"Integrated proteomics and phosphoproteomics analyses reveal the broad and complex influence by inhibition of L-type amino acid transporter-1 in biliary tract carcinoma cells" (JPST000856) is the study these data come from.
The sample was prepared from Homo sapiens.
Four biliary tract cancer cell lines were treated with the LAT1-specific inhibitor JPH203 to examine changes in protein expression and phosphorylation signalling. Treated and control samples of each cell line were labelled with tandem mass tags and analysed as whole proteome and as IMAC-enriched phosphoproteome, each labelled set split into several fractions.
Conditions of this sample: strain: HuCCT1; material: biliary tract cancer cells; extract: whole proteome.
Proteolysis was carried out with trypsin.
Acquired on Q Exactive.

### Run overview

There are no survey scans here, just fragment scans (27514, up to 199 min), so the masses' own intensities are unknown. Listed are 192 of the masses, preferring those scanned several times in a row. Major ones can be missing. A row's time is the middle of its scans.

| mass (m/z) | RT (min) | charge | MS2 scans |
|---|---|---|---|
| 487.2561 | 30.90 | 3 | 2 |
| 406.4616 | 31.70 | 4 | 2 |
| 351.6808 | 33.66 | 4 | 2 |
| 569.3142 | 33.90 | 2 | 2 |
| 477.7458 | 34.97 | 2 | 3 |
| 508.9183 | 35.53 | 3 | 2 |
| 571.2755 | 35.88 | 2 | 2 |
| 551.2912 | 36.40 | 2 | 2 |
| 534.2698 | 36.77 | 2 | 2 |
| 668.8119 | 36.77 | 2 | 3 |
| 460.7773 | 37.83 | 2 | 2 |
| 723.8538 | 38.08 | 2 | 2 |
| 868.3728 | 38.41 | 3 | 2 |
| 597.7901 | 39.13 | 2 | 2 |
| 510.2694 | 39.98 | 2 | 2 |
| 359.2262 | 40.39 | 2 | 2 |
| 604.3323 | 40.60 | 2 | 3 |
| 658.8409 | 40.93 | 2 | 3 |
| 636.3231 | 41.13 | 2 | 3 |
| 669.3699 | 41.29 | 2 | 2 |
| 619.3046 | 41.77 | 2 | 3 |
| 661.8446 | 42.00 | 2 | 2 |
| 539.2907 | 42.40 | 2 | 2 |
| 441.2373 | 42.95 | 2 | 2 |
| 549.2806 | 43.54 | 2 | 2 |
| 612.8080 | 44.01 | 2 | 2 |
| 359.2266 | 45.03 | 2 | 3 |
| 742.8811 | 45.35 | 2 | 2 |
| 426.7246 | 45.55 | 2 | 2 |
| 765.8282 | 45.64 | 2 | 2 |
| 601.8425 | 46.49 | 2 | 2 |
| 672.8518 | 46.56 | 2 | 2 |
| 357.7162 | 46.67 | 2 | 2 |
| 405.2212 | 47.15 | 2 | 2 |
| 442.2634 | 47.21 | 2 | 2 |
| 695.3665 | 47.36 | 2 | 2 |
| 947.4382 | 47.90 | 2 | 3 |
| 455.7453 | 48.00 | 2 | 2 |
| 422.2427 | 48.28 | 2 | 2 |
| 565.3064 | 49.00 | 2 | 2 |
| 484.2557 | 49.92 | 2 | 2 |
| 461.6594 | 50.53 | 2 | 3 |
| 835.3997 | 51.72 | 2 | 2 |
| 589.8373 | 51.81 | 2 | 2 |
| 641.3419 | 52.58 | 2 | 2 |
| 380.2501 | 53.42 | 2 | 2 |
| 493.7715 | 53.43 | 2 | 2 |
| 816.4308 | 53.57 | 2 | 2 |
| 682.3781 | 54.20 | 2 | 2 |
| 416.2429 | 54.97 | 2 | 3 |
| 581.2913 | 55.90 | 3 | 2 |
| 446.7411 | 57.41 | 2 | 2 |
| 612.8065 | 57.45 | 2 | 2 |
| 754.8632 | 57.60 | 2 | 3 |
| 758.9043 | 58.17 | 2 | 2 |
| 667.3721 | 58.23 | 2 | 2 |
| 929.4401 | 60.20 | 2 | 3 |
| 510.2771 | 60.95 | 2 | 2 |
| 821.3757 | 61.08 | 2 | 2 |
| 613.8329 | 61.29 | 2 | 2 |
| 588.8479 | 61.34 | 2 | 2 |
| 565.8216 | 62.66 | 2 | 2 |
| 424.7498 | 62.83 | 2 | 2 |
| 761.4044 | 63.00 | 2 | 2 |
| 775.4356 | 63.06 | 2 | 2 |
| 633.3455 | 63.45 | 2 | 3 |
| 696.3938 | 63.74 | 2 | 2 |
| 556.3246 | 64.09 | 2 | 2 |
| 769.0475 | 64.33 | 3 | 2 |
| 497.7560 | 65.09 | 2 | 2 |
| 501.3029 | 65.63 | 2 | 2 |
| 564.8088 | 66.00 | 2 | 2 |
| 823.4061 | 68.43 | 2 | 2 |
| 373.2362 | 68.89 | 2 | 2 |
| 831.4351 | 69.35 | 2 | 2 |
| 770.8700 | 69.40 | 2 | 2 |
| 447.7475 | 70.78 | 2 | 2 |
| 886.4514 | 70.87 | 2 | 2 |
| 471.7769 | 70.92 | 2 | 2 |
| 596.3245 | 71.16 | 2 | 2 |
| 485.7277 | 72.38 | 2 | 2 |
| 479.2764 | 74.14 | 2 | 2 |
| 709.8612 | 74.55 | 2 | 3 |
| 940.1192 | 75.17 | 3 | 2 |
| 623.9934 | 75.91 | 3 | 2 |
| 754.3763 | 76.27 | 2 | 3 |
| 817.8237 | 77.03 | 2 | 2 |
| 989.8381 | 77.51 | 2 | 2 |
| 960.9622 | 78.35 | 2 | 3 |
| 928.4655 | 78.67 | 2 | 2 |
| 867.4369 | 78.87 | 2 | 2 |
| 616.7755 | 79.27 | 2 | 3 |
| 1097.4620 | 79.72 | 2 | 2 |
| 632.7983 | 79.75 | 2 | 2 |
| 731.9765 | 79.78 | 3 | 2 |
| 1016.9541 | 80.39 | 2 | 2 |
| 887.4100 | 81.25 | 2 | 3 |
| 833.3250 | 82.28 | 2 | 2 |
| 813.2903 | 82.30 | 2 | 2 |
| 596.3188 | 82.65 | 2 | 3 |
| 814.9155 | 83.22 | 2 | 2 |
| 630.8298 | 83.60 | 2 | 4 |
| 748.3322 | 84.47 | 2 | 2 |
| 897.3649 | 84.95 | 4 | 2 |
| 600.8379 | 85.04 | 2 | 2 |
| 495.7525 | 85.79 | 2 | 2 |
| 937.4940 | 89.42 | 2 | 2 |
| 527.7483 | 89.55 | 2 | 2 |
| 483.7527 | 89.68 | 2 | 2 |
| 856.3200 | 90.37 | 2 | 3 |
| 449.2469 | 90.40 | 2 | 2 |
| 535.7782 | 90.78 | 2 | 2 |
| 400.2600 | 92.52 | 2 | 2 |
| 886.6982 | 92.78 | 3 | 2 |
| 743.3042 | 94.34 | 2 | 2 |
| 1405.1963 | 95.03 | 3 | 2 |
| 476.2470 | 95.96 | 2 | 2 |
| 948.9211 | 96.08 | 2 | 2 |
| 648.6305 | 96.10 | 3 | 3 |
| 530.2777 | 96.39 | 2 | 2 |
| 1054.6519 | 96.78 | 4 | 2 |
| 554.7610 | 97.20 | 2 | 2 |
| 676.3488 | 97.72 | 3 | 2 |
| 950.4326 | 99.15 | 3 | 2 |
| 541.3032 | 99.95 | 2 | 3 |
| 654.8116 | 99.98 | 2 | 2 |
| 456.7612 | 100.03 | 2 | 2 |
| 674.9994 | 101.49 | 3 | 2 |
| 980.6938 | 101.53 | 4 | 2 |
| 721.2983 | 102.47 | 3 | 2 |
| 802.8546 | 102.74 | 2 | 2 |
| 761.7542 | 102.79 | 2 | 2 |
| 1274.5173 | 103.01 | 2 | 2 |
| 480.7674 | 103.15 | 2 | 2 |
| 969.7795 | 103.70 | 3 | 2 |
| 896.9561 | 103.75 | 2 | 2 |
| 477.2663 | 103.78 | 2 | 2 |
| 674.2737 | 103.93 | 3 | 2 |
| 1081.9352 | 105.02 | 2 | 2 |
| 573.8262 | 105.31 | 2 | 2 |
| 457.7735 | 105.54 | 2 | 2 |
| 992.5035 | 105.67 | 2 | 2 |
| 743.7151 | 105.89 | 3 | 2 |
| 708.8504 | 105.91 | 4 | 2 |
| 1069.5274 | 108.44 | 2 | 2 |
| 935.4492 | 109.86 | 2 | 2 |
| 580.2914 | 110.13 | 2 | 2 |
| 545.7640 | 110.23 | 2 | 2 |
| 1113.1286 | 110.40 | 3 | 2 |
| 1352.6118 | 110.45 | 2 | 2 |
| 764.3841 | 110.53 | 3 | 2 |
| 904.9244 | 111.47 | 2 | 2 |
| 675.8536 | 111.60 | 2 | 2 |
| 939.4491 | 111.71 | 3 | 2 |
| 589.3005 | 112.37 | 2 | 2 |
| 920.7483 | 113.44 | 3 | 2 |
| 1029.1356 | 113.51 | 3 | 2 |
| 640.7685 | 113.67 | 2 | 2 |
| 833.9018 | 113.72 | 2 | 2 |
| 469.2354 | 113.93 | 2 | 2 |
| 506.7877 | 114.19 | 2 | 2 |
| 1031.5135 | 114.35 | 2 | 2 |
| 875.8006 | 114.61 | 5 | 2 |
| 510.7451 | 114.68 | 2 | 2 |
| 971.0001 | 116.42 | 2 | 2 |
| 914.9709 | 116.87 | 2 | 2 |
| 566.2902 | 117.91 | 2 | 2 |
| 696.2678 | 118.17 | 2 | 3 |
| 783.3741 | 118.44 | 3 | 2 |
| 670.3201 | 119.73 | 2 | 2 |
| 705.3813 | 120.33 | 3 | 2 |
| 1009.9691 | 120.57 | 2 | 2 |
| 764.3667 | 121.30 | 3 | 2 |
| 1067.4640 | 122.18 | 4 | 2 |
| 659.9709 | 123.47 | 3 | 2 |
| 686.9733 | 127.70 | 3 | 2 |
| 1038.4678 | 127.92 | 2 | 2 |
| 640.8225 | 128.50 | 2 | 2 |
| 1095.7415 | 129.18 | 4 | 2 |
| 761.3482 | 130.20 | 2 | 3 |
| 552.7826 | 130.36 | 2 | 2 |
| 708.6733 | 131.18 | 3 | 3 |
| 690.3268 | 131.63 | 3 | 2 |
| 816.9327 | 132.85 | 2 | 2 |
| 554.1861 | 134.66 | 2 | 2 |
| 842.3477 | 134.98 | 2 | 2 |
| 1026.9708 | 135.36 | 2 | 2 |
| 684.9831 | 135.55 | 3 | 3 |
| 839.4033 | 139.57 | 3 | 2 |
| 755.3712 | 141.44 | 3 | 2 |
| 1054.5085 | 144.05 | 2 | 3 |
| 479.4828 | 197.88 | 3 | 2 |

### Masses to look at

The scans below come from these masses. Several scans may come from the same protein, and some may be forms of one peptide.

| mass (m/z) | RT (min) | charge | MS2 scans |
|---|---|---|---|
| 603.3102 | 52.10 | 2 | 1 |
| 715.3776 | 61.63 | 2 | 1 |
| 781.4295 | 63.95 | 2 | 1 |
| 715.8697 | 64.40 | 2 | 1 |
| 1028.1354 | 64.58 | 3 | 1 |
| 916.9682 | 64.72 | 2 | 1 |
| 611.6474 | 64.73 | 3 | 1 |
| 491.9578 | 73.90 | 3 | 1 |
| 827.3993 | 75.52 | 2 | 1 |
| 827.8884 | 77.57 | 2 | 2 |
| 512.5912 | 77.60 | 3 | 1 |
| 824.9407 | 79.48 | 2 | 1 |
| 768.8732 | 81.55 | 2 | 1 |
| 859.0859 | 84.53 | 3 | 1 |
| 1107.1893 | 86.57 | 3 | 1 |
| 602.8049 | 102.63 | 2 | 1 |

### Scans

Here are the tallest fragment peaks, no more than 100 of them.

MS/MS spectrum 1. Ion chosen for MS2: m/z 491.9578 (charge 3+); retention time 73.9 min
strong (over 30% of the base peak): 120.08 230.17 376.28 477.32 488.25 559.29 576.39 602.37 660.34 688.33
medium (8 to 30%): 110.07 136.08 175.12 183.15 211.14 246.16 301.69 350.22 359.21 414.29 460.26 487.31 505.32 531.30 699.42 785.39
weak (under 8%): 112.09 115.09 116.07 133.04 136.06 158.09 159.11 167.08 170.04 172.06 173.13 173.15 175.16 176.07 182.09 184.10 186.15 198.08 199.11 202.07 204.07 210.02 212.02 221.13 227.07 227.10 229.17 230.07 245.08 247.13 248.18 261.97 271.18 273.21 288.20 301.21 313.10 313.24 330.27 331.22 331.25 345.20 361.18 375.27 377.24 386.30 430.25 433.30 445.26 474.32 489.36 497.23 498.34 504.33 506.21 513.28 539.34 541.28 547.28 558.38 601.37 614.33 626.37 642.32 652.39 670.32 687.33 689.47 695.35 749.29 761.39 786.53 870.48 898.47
Best hit: [TMT6plex]-EEAQ[Deamidated]PIVTK[TMT6plex]
Confidence: 99%
Protein: Heterogeneous nuclear ribonucleoprotein U-like protein 2 (HNRNPUL2, Q1KMD3)
Fragment annotation: 688.33 (b4); 376.28 (y1); 477.32 (y2); 230.17 (intact tag); 576.39 (y3); 559.29 (b3); 488.25 (b2); 660.34 (a4); 183.15 (PI-CO internal); 359.21 (b1); 531.30 (a3); 785.39 (b5); 460.26 (a2); 211.14 (PI internal); 331.22 (a1); 689.47 (y4); 670.32 (b4-H2O); 870.48 (a6); 898.47 (b6); 199.11 (Q[Deamidated]P-CO internal); 558.38 (y3-H2O); 227.10 (Q[Deamidated]P internal); 541.28 (b3-H2O); 786.53 (y5)

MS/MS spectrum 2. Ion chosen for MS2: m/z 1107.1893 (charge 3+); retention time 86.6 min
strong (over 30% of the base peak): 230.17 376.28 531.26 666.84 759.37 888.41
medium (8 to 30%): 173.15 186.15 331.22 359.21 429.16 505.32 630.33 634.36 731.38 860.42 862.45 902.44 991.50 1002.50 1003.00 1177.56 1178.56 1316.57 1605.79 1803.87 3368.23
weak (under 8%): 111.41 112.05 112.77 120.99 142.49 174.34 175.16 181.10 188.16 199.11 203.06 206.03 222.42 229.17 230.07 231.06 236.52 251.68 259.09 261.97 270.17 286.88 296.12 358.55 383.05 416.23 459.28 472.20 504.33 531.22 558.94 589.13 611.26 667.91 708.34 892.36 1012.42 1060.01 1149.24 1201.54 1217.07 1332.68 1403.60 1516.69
Best hit: [TMT6plex]-EGDVEEPTDDSLPTTGDAGGREPMEEK[TMT6plex]
Confidence: 99%
Protein: General transcription factor 3C polypeptide 4 (GTF3C4, Q9UKN8)
Fragment annotation: 230.17 (intact tag); 531.26 (b3); 759.37 (b5); 888.41 (b6); 376.28 (y1); 666.84 (y10++); 862.45 (y5); 359.21 (b1); 902.44 (y15++); 630.33 (b4); 860.42 (a6); 1316.57 (b10); 1003.00 (y17++ isotope); 429.16 (PTDD internal); 505.32 (y2); 331.22 (a1); 634.36 (y3); 731.38 (a5); 1002.50 (y17++); 1803.87 (y15); 1605.79 (y13); 991.50 (y6); 1201.54 (b9); 1332.68 (y10); 181.10 (PT-H2O internal); 472.20 (PTTGD internal); 1516.69 (b12); 199.11 (PT internal); 416.23 (b2); 1060.01 (y18++); 1403.60 (b11); 231.06 (DD internal); 203.06 (DS internal); 259.09 (EE internal)

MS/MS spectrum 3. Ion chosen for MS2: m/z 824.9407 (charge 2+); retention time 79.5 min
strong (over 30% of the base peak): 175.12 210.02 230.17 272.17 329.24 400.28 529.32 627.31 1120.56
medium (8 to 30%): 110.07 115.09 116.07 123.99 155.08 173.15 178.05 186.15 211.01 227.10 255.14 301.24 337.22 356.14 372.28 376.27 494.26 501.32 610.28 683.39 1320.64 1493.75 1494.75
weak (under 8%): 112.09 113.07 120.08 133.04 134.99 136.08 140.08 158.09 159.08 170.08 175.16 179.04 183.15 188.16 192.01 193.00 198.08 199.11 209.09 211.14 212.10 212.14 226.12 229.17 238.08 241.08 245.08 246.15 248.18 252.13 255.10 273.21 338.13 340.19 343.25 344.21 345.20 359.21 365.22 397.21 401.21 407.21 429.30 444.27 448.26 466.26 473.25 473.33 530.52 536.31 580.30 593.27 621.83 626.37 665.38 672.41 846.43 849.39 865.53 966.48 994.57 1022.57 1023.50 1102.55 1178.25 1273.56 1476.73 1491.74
Best hit: [TMT6plex]-VAQ[Deamidated]PGPLEPEEPR
Confidence: 99%
Protein: DDRGK domain-containing protein 1 (DDRGK1, Q96HY6)
Fragment annotation: 230.17 (intact tag); 272.17 (y2); 529.32 (b3); 1120.56 (y10); 329.24 (b1); 627.31 (y5); 175.12 (y1); 400.28 (b2); 301.24 (a1); 501.32 (a3); 255.14 (y2-NH3); 356.14 (EPE internal); 683.39 (b5); 372.28 (a2); 1320.64 (y12); 227.10 (Q[Deamidated]P internal); 155.08 (PG internal); 610.28 (y5-NH3); 494.26 (PGPLE internal); 158.09 (y1-NH3); 365.22 (PGPL internal); 1022.57 (b8); 112.09 (imm(R-NH3)); 340.19 (PLE internal); 199.11 (Q[Deamidated]P-CO internal); 183.15 (PL-CO internal); 252.13 (PGP internal); 626.37 (b4); 966.48 (y8); 401.21 (y3); 665.38 (b5-H2O); 1102.55 (y10-H2O); 397.21 (GPLE internal); 211.14 (PL internal); 338.13 (EPE-H2O internal); 994.57 (a8); 1023.50 (y9)

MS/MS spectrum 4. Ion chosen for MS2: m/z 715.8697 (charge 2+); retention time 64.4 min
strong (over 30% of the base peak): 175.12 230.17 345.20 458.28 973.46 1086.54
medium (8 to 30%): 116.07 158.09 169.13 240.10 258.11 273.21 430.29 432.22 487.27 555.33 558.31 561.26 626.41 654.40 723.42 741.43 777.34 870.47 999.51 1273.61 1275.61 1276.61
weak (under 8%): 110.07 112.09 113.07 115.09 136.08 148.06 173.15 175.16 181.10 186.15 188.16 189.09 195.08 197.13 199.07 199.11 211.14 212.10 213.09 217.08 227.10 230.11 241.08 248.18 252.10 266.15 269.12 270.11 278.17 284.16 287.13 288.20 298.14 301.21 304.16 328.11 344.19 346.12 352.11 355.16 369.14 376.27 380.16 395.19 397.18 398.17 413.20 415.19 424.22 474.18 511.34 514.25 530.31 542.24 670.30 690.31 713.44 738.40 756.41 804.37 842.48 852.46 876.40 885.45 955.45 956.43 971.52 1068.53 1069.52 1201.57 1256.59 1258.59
Best hit: [TMT6plex]-DLPVSEQ[Deamidated]QER
Confidence: 99%
Protein: 26S proteasome non-ATPase regulatory subunit 13 (PSMD13, Q9UNM6)
Fragment annotation: 345.20 (b1); 175.12 (y1); 1086.54 (y9); 458.28 (b2); 973.46 (y8); 230.17 (intact tag); 430.29 (a2); 654.40 (b4); 561.26 (y4); 158.09 (y1-NH3); 555.33 (b3); 432.22 (y3); 741.43 (b5); 169.13 (PV-CO internal); 870.47 (b6); 777.34 (y6); 723.42 (b5-H2O); 626.41 (a4); 258.11 (Q[Deamidated]Q internal); 217.08 (SE internal); 304.16 (y2); 413.20 (PVSE internal); 876.40 (y7); 956.43 (y8-NH3); 542.24 (PVSEQ[Deamidated] internal); 112.09 (imm(R-NH3)); 284.16 (PVS internal); 842.48 (a6); 197.13 (PV internal); 287.13 (y2-NH3); 1068.53 (y9-H2O); 346.12 (SEQ[Deamidated] internal); 670.30 (PVSEQ[Deamidated]Q internal); 415.19 (y3-NH3); 266.15 (PVS-H2O internal); 230.11 (Q[Deamidated]Q-CO internal); 852.46 (b6-H2O); 690.31 (y5); 955.45 (y8-H2O); 189.09 (SE-CO internal); 713.44 (a5); 211.14 (LP internal); 474.18 (SEQ[Deamidated]Q internal); 199.07 (SE-H2O internal); 1069.52 (y9-NH3); 328.11 (SEQ[Deamidated]-H2O internal)

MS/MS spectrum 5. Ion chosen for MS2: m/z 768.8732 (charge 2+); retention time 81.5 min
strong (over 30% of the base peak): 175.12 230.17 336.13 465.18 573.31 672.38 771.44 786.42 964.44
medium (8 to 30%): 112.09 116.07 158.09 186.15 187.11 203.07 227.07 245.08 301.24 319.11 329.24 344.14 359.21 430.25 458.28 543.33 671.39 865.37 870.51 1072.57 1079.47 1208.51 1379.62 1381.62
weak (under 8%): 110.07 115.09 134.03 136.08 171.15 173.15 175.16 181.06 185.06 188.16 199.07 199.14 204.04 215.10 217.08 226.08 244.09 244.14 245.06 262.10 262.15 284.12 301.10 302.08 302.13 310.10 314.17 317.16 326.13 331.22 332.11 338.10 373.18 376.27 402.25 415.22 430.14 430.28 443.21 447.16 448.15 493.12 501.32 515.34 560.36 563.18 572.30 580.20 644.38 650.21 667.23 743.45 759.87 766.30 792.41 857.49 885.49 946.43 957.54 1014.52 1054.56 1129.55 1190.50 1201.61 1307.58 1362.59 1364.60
Best hit: unknown

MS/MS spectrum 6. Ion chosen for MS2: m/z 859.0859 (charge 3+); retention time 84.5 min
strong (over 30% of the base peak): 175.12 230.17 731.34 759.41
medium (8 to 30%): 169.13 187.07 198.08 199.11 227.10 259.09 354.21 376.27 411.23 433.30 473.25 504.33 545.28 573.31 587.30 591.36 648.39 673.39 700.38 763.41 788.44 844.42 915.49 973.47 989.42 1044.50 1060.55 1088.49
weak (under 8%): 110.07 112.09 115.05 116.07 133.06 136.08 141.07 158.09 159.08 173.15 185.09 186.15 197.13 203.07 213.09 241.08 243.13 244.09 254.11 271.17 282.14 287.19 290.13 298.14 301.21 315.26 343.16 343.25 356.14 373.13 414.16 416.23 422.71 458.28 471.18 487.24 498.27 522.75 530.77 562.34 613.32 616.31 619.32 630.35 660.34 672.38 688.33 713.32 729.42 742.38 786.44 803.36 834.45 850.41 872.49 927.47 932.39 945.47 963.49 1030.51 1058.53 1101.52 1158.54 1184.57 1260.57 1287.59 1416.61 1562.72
Best hit: [TMT6plex]-GQ[Deamidated]EADLEAGGEEVPEAN[Deamidated]GSAGK[TMT6plex]
Confidence: 99%
Protein: Cell growth-regulating nucleolar protein (LYAR, Q9NX58)
Fragment annotation: 731.34 (b5); 230.17 (intact tag); 973.47 (b7); 844.42 (b6); 648.39 (y5); 433.30 (y2); 763.41 (y6); 1060.55 (y9); 1044.50 (b8); 376.27 (y1); 545.28 (b3); 504.33 (y3); 591.36 (y4); 834.45 (y7); 616.31 (b4); 298.14 (PEA internal); 244.09 (GGE internal); 1101.52 (b9); 945.47 (y8-H2O); 1416.61 (b12); 1287.59 (b11); 416.23 (b2); 963.49 (y8); 713.32 (b5-H2O); 1158.54 (b10); 287.19 (b1); 373.13 (GGEE internal); 530.77 (y9++)

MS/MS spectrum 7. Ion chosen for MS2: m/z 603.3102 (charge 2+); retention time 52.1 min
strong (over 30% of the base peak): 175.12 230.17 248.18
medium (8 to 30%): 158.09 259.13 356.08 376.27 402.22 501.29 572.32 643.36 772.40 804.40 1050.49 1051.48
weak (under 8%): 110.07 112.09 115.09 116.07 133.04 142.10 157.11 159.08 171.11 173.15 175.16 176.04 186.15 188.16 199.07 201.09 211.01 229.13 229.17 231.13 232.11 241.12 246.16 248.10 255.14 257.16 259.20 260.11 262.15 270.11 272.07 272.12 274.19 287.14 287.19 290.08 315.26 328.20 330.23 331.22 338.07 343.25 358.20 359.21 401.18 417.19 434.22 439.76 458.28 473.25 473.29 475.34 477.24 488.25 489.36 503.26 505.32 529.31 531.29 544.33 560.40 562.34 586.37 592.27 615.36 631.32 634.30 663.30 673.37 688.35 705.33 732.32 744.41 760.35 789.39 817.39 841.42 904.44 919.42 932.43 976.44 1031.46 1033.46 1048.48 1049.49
Best hit: [TMT6plex]-GDVAAEC[Carbamidomethyl]VR
Confidence: 99%
Protein: Catechol O-methyltransferase domain-containing protein 1 (COMTD1, Q86VU5)
Fragment annotation: 230.17 (intact tag); 175.12 (y1); 572.32 (b4); 402.22 (b2); 772.40 (b6); 804.40 (y7); 158.09 (y1-NH3); 643.36 (b5); 501.29 (b3); 133.04 (imm(C(cam))); 434.22 (y3); 112.09 (imm(R-NH3)); 744.41 (a6); 932.43 (b7); 287.19 (b1); 417.19 (y3-NH3); 705.33 (y6); 904.44 (a7); 544.33 (a4); 257.16 (y2-NH3); 274.19 (y2); 615.36 (a5); 473.29 (a3); 634.30 (y5); 157.11 (y1-H2O); 919.42 (y8); 272.12 (AAE internal); 259.20 (a1)

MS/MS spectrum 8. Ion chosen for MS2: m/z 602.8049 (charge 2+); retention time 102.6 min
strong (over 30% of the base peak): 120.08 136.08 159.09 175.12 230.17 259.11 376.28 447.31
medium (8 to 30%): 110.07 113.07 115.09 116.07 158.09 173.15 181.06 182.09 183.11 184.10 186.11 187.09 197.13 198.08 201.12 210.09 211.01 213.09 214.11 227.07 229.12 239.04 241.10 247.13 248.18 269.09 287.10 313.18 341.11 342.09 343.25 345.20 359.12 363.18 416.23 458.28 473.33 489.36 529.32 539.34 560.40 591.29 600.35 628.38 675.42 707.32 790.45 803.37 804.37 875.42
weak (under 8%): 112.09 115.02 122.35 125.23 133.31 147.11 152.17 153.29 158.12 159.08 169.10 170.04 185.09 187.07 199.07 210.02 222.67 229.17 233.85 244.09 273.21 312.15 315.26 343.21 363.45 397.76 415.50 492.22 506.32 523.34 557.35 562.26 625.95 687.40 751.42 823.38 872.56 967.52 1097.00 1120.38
Best hit: unassigned

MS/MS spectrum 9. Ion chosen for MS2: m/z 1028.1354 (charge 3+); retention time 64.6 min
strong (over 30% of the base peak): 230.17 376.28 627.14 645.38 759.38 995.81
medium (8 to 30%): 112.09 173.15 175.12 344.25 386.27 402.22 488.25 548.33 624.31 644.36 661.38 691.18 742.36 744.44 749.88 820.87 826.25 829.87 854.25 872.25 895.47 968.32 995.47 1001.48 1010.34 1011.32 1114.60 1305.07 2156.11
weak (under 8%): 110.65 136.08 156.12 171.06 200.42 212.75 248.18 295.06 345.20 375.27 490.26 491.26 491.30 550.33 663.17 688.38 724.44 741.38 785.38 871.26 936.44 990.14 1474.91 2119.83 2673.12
Best hit: [TMT6plex]-REEDEPEERSGDET[Phospho]PGSEVPGDK[TMT6plex]
Confidence: 70%
Runners-up: [TMT6plex]-REEDEPEERS[Phospho]GDETPGSEVPGDK[TMT6plex] - 15%; something unlisted - 15%
Same sequence; the site is what is uncertain.
Protein: Heterogeneous nuclear ribonucleoprotein U-like protein 2 (HNRNPUL2, Q1KMD3)
Fragment annotation, assuming the first: 645.38 (y4); 230.17 (intact tag); 376.28 (y1); 759.38 (b4); 820.87 (b12-H2O++); 829.87 (b12++); 386.27 (b1); 742.36 (b4-NH3); 1114.60 (y9); 744.44 (y5); 644.36 (b3); 548.33 (y3); 1305.07 (b22-H3PO4++); 112.09 (imm(R-NH3)); 995.47 (prec-H3PO4+++); 741.38 (b4-H2O); 491.30 (y2)

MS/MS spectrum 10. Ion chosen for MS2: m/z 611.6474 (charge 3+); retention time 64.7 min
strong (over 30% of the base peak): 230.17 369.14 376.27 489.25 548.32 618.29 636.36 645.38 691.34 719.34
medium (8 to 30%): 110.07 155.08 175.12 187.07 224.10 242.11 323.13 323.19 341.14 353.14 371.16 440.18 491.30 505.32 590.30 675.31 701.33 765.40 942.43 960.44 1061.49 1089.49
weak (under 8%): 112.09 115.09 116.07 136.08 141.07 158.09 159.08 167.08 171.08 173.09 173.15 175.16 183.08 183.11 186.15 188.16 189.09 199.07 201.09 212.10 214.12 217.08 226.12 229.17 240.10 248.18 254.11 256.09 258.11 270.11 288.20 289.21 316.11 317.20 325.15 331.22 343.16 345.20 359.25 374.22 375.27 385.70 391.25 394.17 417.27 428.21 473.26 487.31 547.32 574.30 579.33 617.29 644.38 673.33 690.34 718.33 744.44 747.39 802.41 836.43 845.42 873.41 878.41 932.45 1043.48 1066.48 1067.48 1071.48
Best hit: [TMT6plex]-SGDETPGSEVPGDK[TMT6plex]
Confidence: 99%
Protein: Heterogeneous nuclear ribonucleoprotein U-like protein 2 (HNRNPUL2, Q1KMD3)
Fragment annotation: 645.38 (y4); 376.27 (y1); 719.34 (b5); 230.17 (intact tag); 489.25 (b3); 618.29 (b4); 548.32 (y3); 691.34 (a5); 224.10 (PGS-H2O internal); 155.08 (PG internal); 323.19 (y4++); 701.33 (b5-H2O); 1089.49 (b9); 491.30 (y2); 590.30 (a4); 942.43 (b8-H2O); 242.11 (PGS internal); 371.16 (PGSE internal); 960.44 (b8); 1061.49 (a9); 199.07 (SE-H2O internal); 873.41 (b7); 317.20 (b1); 932.45 (a8); 217.08 (SE internal); 343.16 (TPGS internal); 374.22 (b2); 1071.48 (b9-H2O); 270.11 (PGD internal); 744.44 (y5); 289.21 (a1); 359.25 (y1-NH3); 189.09 (SE-CO internal); 845.42 (a7)

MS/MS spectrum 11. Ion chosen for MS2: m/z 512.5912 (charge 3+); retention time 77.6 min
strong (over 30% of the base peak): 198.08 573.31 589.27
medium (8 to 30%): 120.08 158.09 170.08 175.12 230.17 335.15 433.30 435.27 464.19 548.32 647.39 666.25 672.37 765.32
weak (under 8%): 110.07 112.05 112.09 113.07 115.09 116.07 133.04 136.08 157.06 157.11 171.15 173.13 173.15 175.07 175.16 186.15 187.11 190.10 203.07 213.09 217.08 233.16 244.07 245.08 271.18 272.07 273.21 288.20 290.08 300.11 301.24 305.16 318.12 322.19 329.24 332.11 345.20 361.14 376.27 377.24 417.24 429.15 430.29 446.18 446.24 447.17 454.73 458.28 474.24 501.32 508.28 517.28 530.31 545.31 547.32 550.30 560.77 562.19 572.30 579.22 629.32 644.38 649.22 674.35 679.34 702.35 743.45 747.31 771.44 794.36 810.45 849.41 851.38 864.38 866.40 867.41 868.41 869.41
Best hit: [TMT6plex]-VEDVVVSDEC[Carbamidomethyl]R
Confidence: 99%
Protein: Glucosamine 6-phosphate N-acetyltransferase (GNPNAT1, Q96EK6)
Fragment annotation: 573.31 (b3); 672.37 (b4); 175.12 (y1); 230.17 (intact tag); 666.25 (y5); 765.32 (y6); 335.15 (y2); 464.19 (y3); 158.09 (y1-NH3); 458.28 (b2); 329.24 (b1); 318.12 (y2-NH3); 771.44 (b5); 644.38 (a4); 579.22 (y4); 112.09 (imm(R-NH3)); 301.24 (a1); 133.04 (imm(C(cam))); 245.08 (ED internal); 203.07 (SD internal); 446.18 (y3-H2O); 332.11 (SDE internal); 743.45 (a5); 272.07 (EC[Carbamidomethyl]-H2O internal); 747.31 (y6-H2O); 175.07 (SD-CO internal); 430.29 (a2); 562.19 (y4-NH3); 649.22 (y5-NH3); 217.08 (ED-CO internal); 864.38 (y7); 157.11 (y1-H2O); 447.17 (y3-NH3); 545.31 (a3); 187.11 (VS internal); 290.08 (EC[Carbamidomethyl] internal)

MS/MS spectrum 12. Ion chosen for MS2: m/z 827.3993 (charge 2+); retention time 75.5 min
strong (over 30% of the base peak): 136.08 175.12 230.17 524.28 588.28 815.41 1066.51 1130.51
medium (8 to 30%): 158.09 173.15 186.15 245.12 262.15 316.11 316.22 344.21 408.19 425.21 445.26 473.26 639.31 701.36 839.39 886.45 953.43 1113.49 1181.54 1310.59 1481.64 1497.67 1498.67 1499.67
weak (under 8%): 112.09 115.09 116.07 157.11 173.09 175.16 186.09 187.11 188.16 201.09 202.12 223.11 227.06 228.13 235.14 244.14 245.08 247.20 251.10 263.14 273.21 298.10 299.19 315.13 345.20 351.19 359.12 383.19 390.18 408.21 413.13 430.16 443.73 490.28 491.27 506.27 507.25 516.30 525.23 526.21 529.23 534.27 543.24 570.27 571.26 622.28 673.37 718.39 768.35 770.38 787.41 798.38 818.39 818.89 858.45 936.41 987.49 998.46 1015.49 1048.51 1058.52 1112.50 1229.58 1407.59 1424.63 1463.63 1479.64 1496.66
Best hit: [TMT6plex]-NEDLNAEDVYSR
Confidence: 99%
Protein: Lanosterol 14-alpha demethylase (CYP51A1, Q16850)
Fragment annotation: 588.28 (b3); 524.28 (y4); 1130.51 (b8); 230.17 (intact tag); 175.12 (y1); 815.41 (b5); 1066.51 (y9); 136.08 (imm(Y)); 701.36 (b4); 344.21 (b1); 473.26 (b2); 245.12 (y2-NH3); 639.31 (y5); 158.09 (y1-NH3); 445.26 (a2); 408.19 (y3-NH3); 316.22 (a1); 886.45 (b6); 839.39 (y7); 425.21 (y3); 953.43 (y8); 262.15 (y2); 316.11 (AED internal); 1181.54 (y10); 1113.49 (b8-NH3); 1310.59 (y11); 1015.49 (b7); 112.09 (imm(R-NH3)); 430.16 (NAED internal); 787.41 (a5); 818.89 (prec-NH3++); 245.08 (ED internal); 235.14 (VY-CO internal); 936.41 (y8-NH3); 223.11 (YS-CO internal); 186.09 (NA internal); 201.09 (AE internal); 798.38 (b5-NH3); 622.28 (y5-NH3); 768.35 (y6); 228.13 (LN internal); 263.14 (VY internal); 571.26 (b3-NH3); 506.27 (y4-H2O); 251.10 (YS internal); 507.25 (y4-NH3); 818.39 (prec-H2O++); 244.14 (y2-H2O); 298.10 (AED-H2O internal); 1229.58 (b9); 570.27 (b3-H2O); 858.45 (a6); 673.37 (a4); 157.11 (y1-H2O); 987.49 (a7); 1048.51 (y9-H2O); 173.09 (AE-CO internal); 315.13 (NAE internal); 1112.50 (b8-H2O); 998.46 (b7-NH3); 227.06 (ED-H2O internal)

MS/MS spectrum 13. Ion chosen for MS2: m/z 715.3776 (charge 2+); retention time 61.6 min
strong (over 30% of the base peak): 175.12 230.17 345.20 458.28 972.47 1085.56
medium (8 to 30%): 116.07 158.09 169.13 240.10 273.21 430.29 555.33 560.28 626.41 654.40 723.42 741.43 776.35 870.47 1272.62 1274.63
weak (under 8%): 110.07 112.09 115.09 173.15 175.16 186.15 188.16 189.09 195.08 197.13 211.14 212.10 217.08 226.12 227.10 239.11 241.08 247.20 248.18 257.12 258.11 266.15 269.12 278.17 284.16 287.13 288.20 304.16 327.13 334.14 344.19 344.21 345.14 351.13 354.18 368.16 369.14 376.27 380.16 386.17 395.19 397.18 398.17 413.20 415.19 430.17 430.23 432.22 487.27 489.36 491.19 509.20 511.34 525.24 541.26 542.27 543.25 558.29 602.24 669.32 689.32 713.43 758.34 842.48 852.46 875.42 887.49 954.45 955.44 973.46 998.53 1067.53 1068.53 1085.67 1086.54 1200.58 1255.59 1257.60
Relative to scan 4, this peptide measures about 0.98 Da lighter. The peaks in common include that scan's b2, b3, b4, b5, b6, y1, y2 and y3. Shifted by that mass: that scan's y4 to 560.28, y5 to 689.32, y6 to 776.35, y7 to 875.42, y8 to 972.47.
Best hit: [TMT6plex]-DLPVSEQQER
Confidence: 99%
Protein: 26S proteasome non-ATPase regulatory subunit 13 (PSMD13, Q9UNM6)
Fragment annotation: 345.20 (b1); 1085.56 (y9); 458.28 (b2); 972.47 (y8); 175.12 (y1); 230.17 (intact tag); 430.29 (a2); 654.40 (b4); 560.28 (y4); 555.33 (b3); 741.43 (b5); 870.47 (b6); 240.10 (EQ-H2O internal); 169.13 (PV-CO internal); 776.35 (y6); 158.09 (y1-NH3); 626.41 (a4); 723.42 (b5-H2O); 998.53 (b7); 217.08 (SE internal); 257.12 (QQ internal); 955.44 (y8-NH3); 197.13 (PV internal); 875.42 (y7); 284.16 (PVS internal); 345.14 (SEQ internal); 842.48 (a6); 287.13 (y2-NH3); 258.11 (EQ internal); 112.09 (imm(R-NH3)); 542.27 (y4-H2O); 266.15 (PVS-H2O internal); 413.20 (PVSE internal); 415.19 (y3-NH3); 432.22 (y3); 1068.53 (y9-NH3); 304.16 (y2); 541.26 (PVSEQ internal); 368.16 (EQQ-H2O internal); 689.32 (y5); 386.17 (EQQ internal); 543.25 (y4-NH3); 327.13 (SEQ-H2O internal); 189.09 (SE-CO internal); 211.14 (LP internal); 669.32 (PVSEQQ internal); 758.34 (y6-H2O)

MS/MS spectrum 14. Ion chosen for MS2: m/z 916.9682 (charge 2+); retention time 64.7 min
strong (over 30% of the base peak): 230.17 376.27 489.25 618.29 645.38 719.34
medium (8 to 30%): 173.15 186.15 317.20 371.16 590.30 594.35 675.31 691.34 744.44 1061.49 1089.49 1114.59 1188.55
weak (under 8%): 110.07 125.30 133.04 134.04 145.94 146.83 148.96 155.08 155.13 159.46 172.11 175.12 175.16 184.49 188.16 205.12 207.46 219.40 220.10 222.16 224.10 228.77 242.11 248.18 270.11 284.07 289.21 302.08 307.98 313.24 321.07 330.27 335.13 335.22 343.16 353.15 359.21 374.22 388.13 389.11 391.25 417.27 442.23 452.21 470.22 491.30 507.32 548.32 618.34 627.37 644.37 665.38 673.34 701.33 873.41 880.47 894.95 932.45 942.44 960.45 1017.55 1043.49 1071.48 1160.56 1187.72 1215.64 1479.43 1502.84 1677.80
Same neutral mass as scan 10, at another charge and at about the same time. Recurring here: that scan's b7, b8, b9, y1, y2, y3, y4 and y5.
Best hit: [TMT6plex]-SGDETPGSEVPGDK[TMT6plex]
Confidence: 99%
Protein: Heterogeneous nuclear ribonucleoprotein U-like protein 2 (HNRNPUL2, Q1KMD3)
Fragment annotation: 645.38 (y4); 230.17 (intact tag); 376.27 (y1); 489.25 (b3); 719.34 (b5); 618.29 (b4); 1089.49 (b9); 691.34 (a5); 1114.59 (y9); 317.20 (b1); 590.30 (a4); 744.44 (y5); 1188.55 (b10); 1061.49 (a9); 371.16 (PGSE internal); 701.33 (b5-H2O); 960.45 (b8); 491.30 (y2); 548.32 (y3); 1071.48 (b9-H2O); 289.21 (a1); 873.41 (b7); 1160.56 (a10); 932.45 (a8); 374.22 (b2); 242.11 (PGS internal); 343.16 (TPGS internal); 942.44 (b8-H2O); 470.22 (PGSEV internal); 627.37 (y4-H2O); 155.08 (PG internal); 1017.55 (y8); 1215.64 (y10); 224.10 (PGS-H2O internal); 270.11 (PGD internal)

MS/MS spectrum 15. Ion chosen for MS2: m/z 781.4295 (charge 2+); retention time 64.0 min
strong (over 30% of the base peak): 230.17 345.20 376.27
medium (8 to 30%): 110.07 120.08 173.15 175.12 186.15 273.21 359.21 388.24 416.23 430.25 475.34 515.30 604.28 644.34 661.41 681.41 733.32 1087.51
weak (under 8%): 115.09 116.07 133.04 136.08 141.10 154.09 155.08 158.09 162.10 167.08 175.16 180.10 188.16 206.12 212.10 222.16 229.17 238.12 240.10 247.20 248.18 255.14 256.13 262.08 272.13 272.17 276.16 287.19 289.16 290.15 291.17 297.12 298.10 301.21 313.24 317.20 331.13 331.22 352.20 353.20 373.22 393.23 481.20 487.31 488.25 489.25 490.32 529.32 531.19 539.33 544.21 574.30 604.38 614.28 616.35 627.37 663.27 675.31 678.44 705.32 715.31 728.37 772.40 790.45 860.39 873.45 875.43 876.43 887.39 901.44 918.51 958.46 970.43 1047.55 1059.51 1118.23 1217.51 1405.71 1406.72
Best hit: [TMT6plex]-DAVEQQ[Deamidated]GEVK[TMT6plex]
Confidence: 99%
Protein: Cell growth-regulating nucleolar protein (LYAR, Q9NX58)
Fragment annotation: 230.17 (intact tag); 376.27 (y1); 345.20 (b1); 416.23 (b2); 515.30 (b3); 644.34 (b4); 388.24 (a2); 661.41 (y4); 475.34 (y2); 1087.51 (b8); 901.44 (b6); 487.31 (a3); 772.40 (b5); 918.51 (y6); 790.45 (y5); 1059.51 (a8); 1047.55 (y7); 873.45 (a6); 958.46 (b7); 616.35 (a4); 604.38 (y3); 317.20 (a1)

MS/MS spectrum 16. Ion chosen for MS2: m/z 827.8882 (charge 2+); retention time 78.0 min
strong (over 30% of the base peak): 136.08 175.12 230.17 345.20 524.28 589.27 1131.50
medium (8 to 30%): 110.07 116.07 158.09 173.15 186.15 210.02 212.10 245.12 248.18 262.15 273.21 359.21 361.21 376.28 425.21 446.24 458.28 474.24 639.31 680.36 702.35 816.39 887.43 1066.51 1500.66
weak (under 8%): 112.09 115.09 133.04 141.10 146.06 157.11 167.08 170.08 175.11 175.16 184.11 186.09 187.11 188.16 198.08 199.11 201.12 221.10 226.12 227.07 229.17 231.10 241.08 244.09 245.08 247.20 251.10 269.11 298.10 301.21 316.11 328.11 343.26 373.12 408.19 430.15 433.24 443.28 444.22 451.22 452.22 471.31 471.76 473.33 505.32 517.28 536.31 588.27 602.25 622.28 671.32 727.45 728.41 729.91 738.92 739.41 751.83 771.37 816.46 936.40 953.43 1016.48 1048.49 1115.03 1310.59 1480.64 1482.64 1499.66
Relative to scan 12, this peptide measures about 0.98 Da heavier. Shared peaks include scan 12's y1, y2, y3, y4, y5, y8, y9 and y11. Shifted by that mass: scan 12's b1 to 345.20, b2 to 474.24, b3 to 589.27, b4 to 702.35, b5 to 816.39.
Best hit: [TMT6plex]-N[Deamidated]EDLNAEDVYSR
Confidence: 99%
Protein: Lanosterol 14-alpha demethylase (CYP51A1, Q16850)
Fragment annotation: 230.17 (intact tag); 589.27 (b3); 524.28 (y4); 175.12 (y1); 136.08 (imm(Y)); 1131.50 (b8); 345.20 (b1); 1066.51 (y9); 816.39 (b5); 158.09 (y1-NH3); 702.35 (b4); 446.24 (a2); 887.43 (b6); 474.24 (b2); 262.15 (y2); 425.21 (y3); 639.31 (y5); 245.12 (y2-NH3); 408.19 (y3-NH3); 1016.48 (b7); 1310.59 (y11); 953.43 (y8); 112.09 (imm(R-NH3)); 251.10 (YS internal); 622.28 (y5-NH3); 316.11 (AED internal); 298.10 (AED-H2O internal); 186.09 (NA internal); 227.07 (ED-H2O internal); 936.40 (y8-NH3); 245.08 (ED internal); 430.15 (NAED internal); 1048.49 (y9-H2O); 157.11 (y1-H2O)

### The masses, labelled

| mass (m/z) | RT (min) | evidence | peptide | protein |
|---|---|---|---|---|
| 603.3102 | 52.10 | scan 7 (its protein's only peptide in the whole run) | [TMT6plex]-GDVAAEC[Carbamidomethyl]VR | COMTD1 (rests on one peptide) |
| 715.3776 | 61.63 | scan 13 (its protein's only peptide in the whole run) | [TMT6plex]-DLPVSEQQER | PSMD13 (rests on one peptide) |
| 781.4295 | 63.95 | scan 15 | [TMT6plex]-DAVEQQ[Deamidated]GEVK[TMT6plex] | LYAR |
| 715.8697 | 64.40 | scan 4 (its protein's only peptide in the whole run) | [TMT6plex]-DLPVSEQ[Deamidated]QER | PSMD13 (rests on one peptide) |
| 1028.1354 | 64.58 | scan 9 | [TMT6plex]-REEDEPEERSGDET[Phospho]PGSEVPGDK[TMT6plex] (site uncertain) | HNRNPUL2 |
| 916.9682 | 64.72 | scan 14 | [TMT6plex]-SGDETPGSEVPGDK[TMT6plex] | HNRNPUL2 |
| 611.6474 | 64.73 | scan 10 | [TMT6plex]-SGDETPGSEVPGDK[TMT6plex] | HNRNPUL2 |
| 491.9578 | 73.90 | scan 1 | [TMT6plex]-EEAQ[Deamidated]PIVTK[TMT6plex] | HNRNPUL2 |
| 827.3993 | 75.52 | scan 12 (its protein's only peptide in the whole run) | [TMT6plex]-NEDLNAEDVYSR | CYP51A1 (rests on one peptide) |
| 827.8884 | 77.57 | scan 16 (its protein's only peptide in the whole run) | [TMT6plex]-N[Deamidated]EDLNAEDVYSR | CYP51A1 (rests on one peptide) |
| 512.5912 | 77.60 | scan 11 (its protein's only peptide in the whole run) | [TMT6plex]-VEDVVVSDEC[Carbamidomethyl]R | GNPNAT1 (rests on one peptide) |
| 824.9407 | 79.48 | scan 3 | [TMT6plex]-VAQ[Deamidated]PGPLEPEEPR | DDRGK1 |
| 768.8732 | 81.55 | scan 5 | unlabelled | - |
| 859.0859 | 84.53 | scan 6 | [TMT6plex]-GQ[Deamidated]EADLEAGGEEVPEAN[Deamidated]GSAGK[TMT6plex] | LYAR |
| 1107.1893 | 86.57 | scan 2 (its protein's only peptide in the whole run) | [TMT6plex]-EGDVEEPTDDSLPTTGDAGGREPMEEK[TMT6plex] | GTF3C4 (rests on one peptide) |
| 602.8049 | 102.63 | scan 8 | unlabelled | - |

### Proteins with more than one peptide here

- Scans 1, 9, 10 and 14: 3 peptides of Heterogeneous nuclear ribonucleoprotein U-like protein 2 (HNRNPUL2, Q1KMD3). These scans cover residues 152-174 and 616-624 of its 747 residues.
- Scans 6 and 15: 2 peptides of Cell growth-regulating nucleolar protein (LYAR, Q9NX58). These scans cover residues 176-185 and 226-247 of its 379 residues.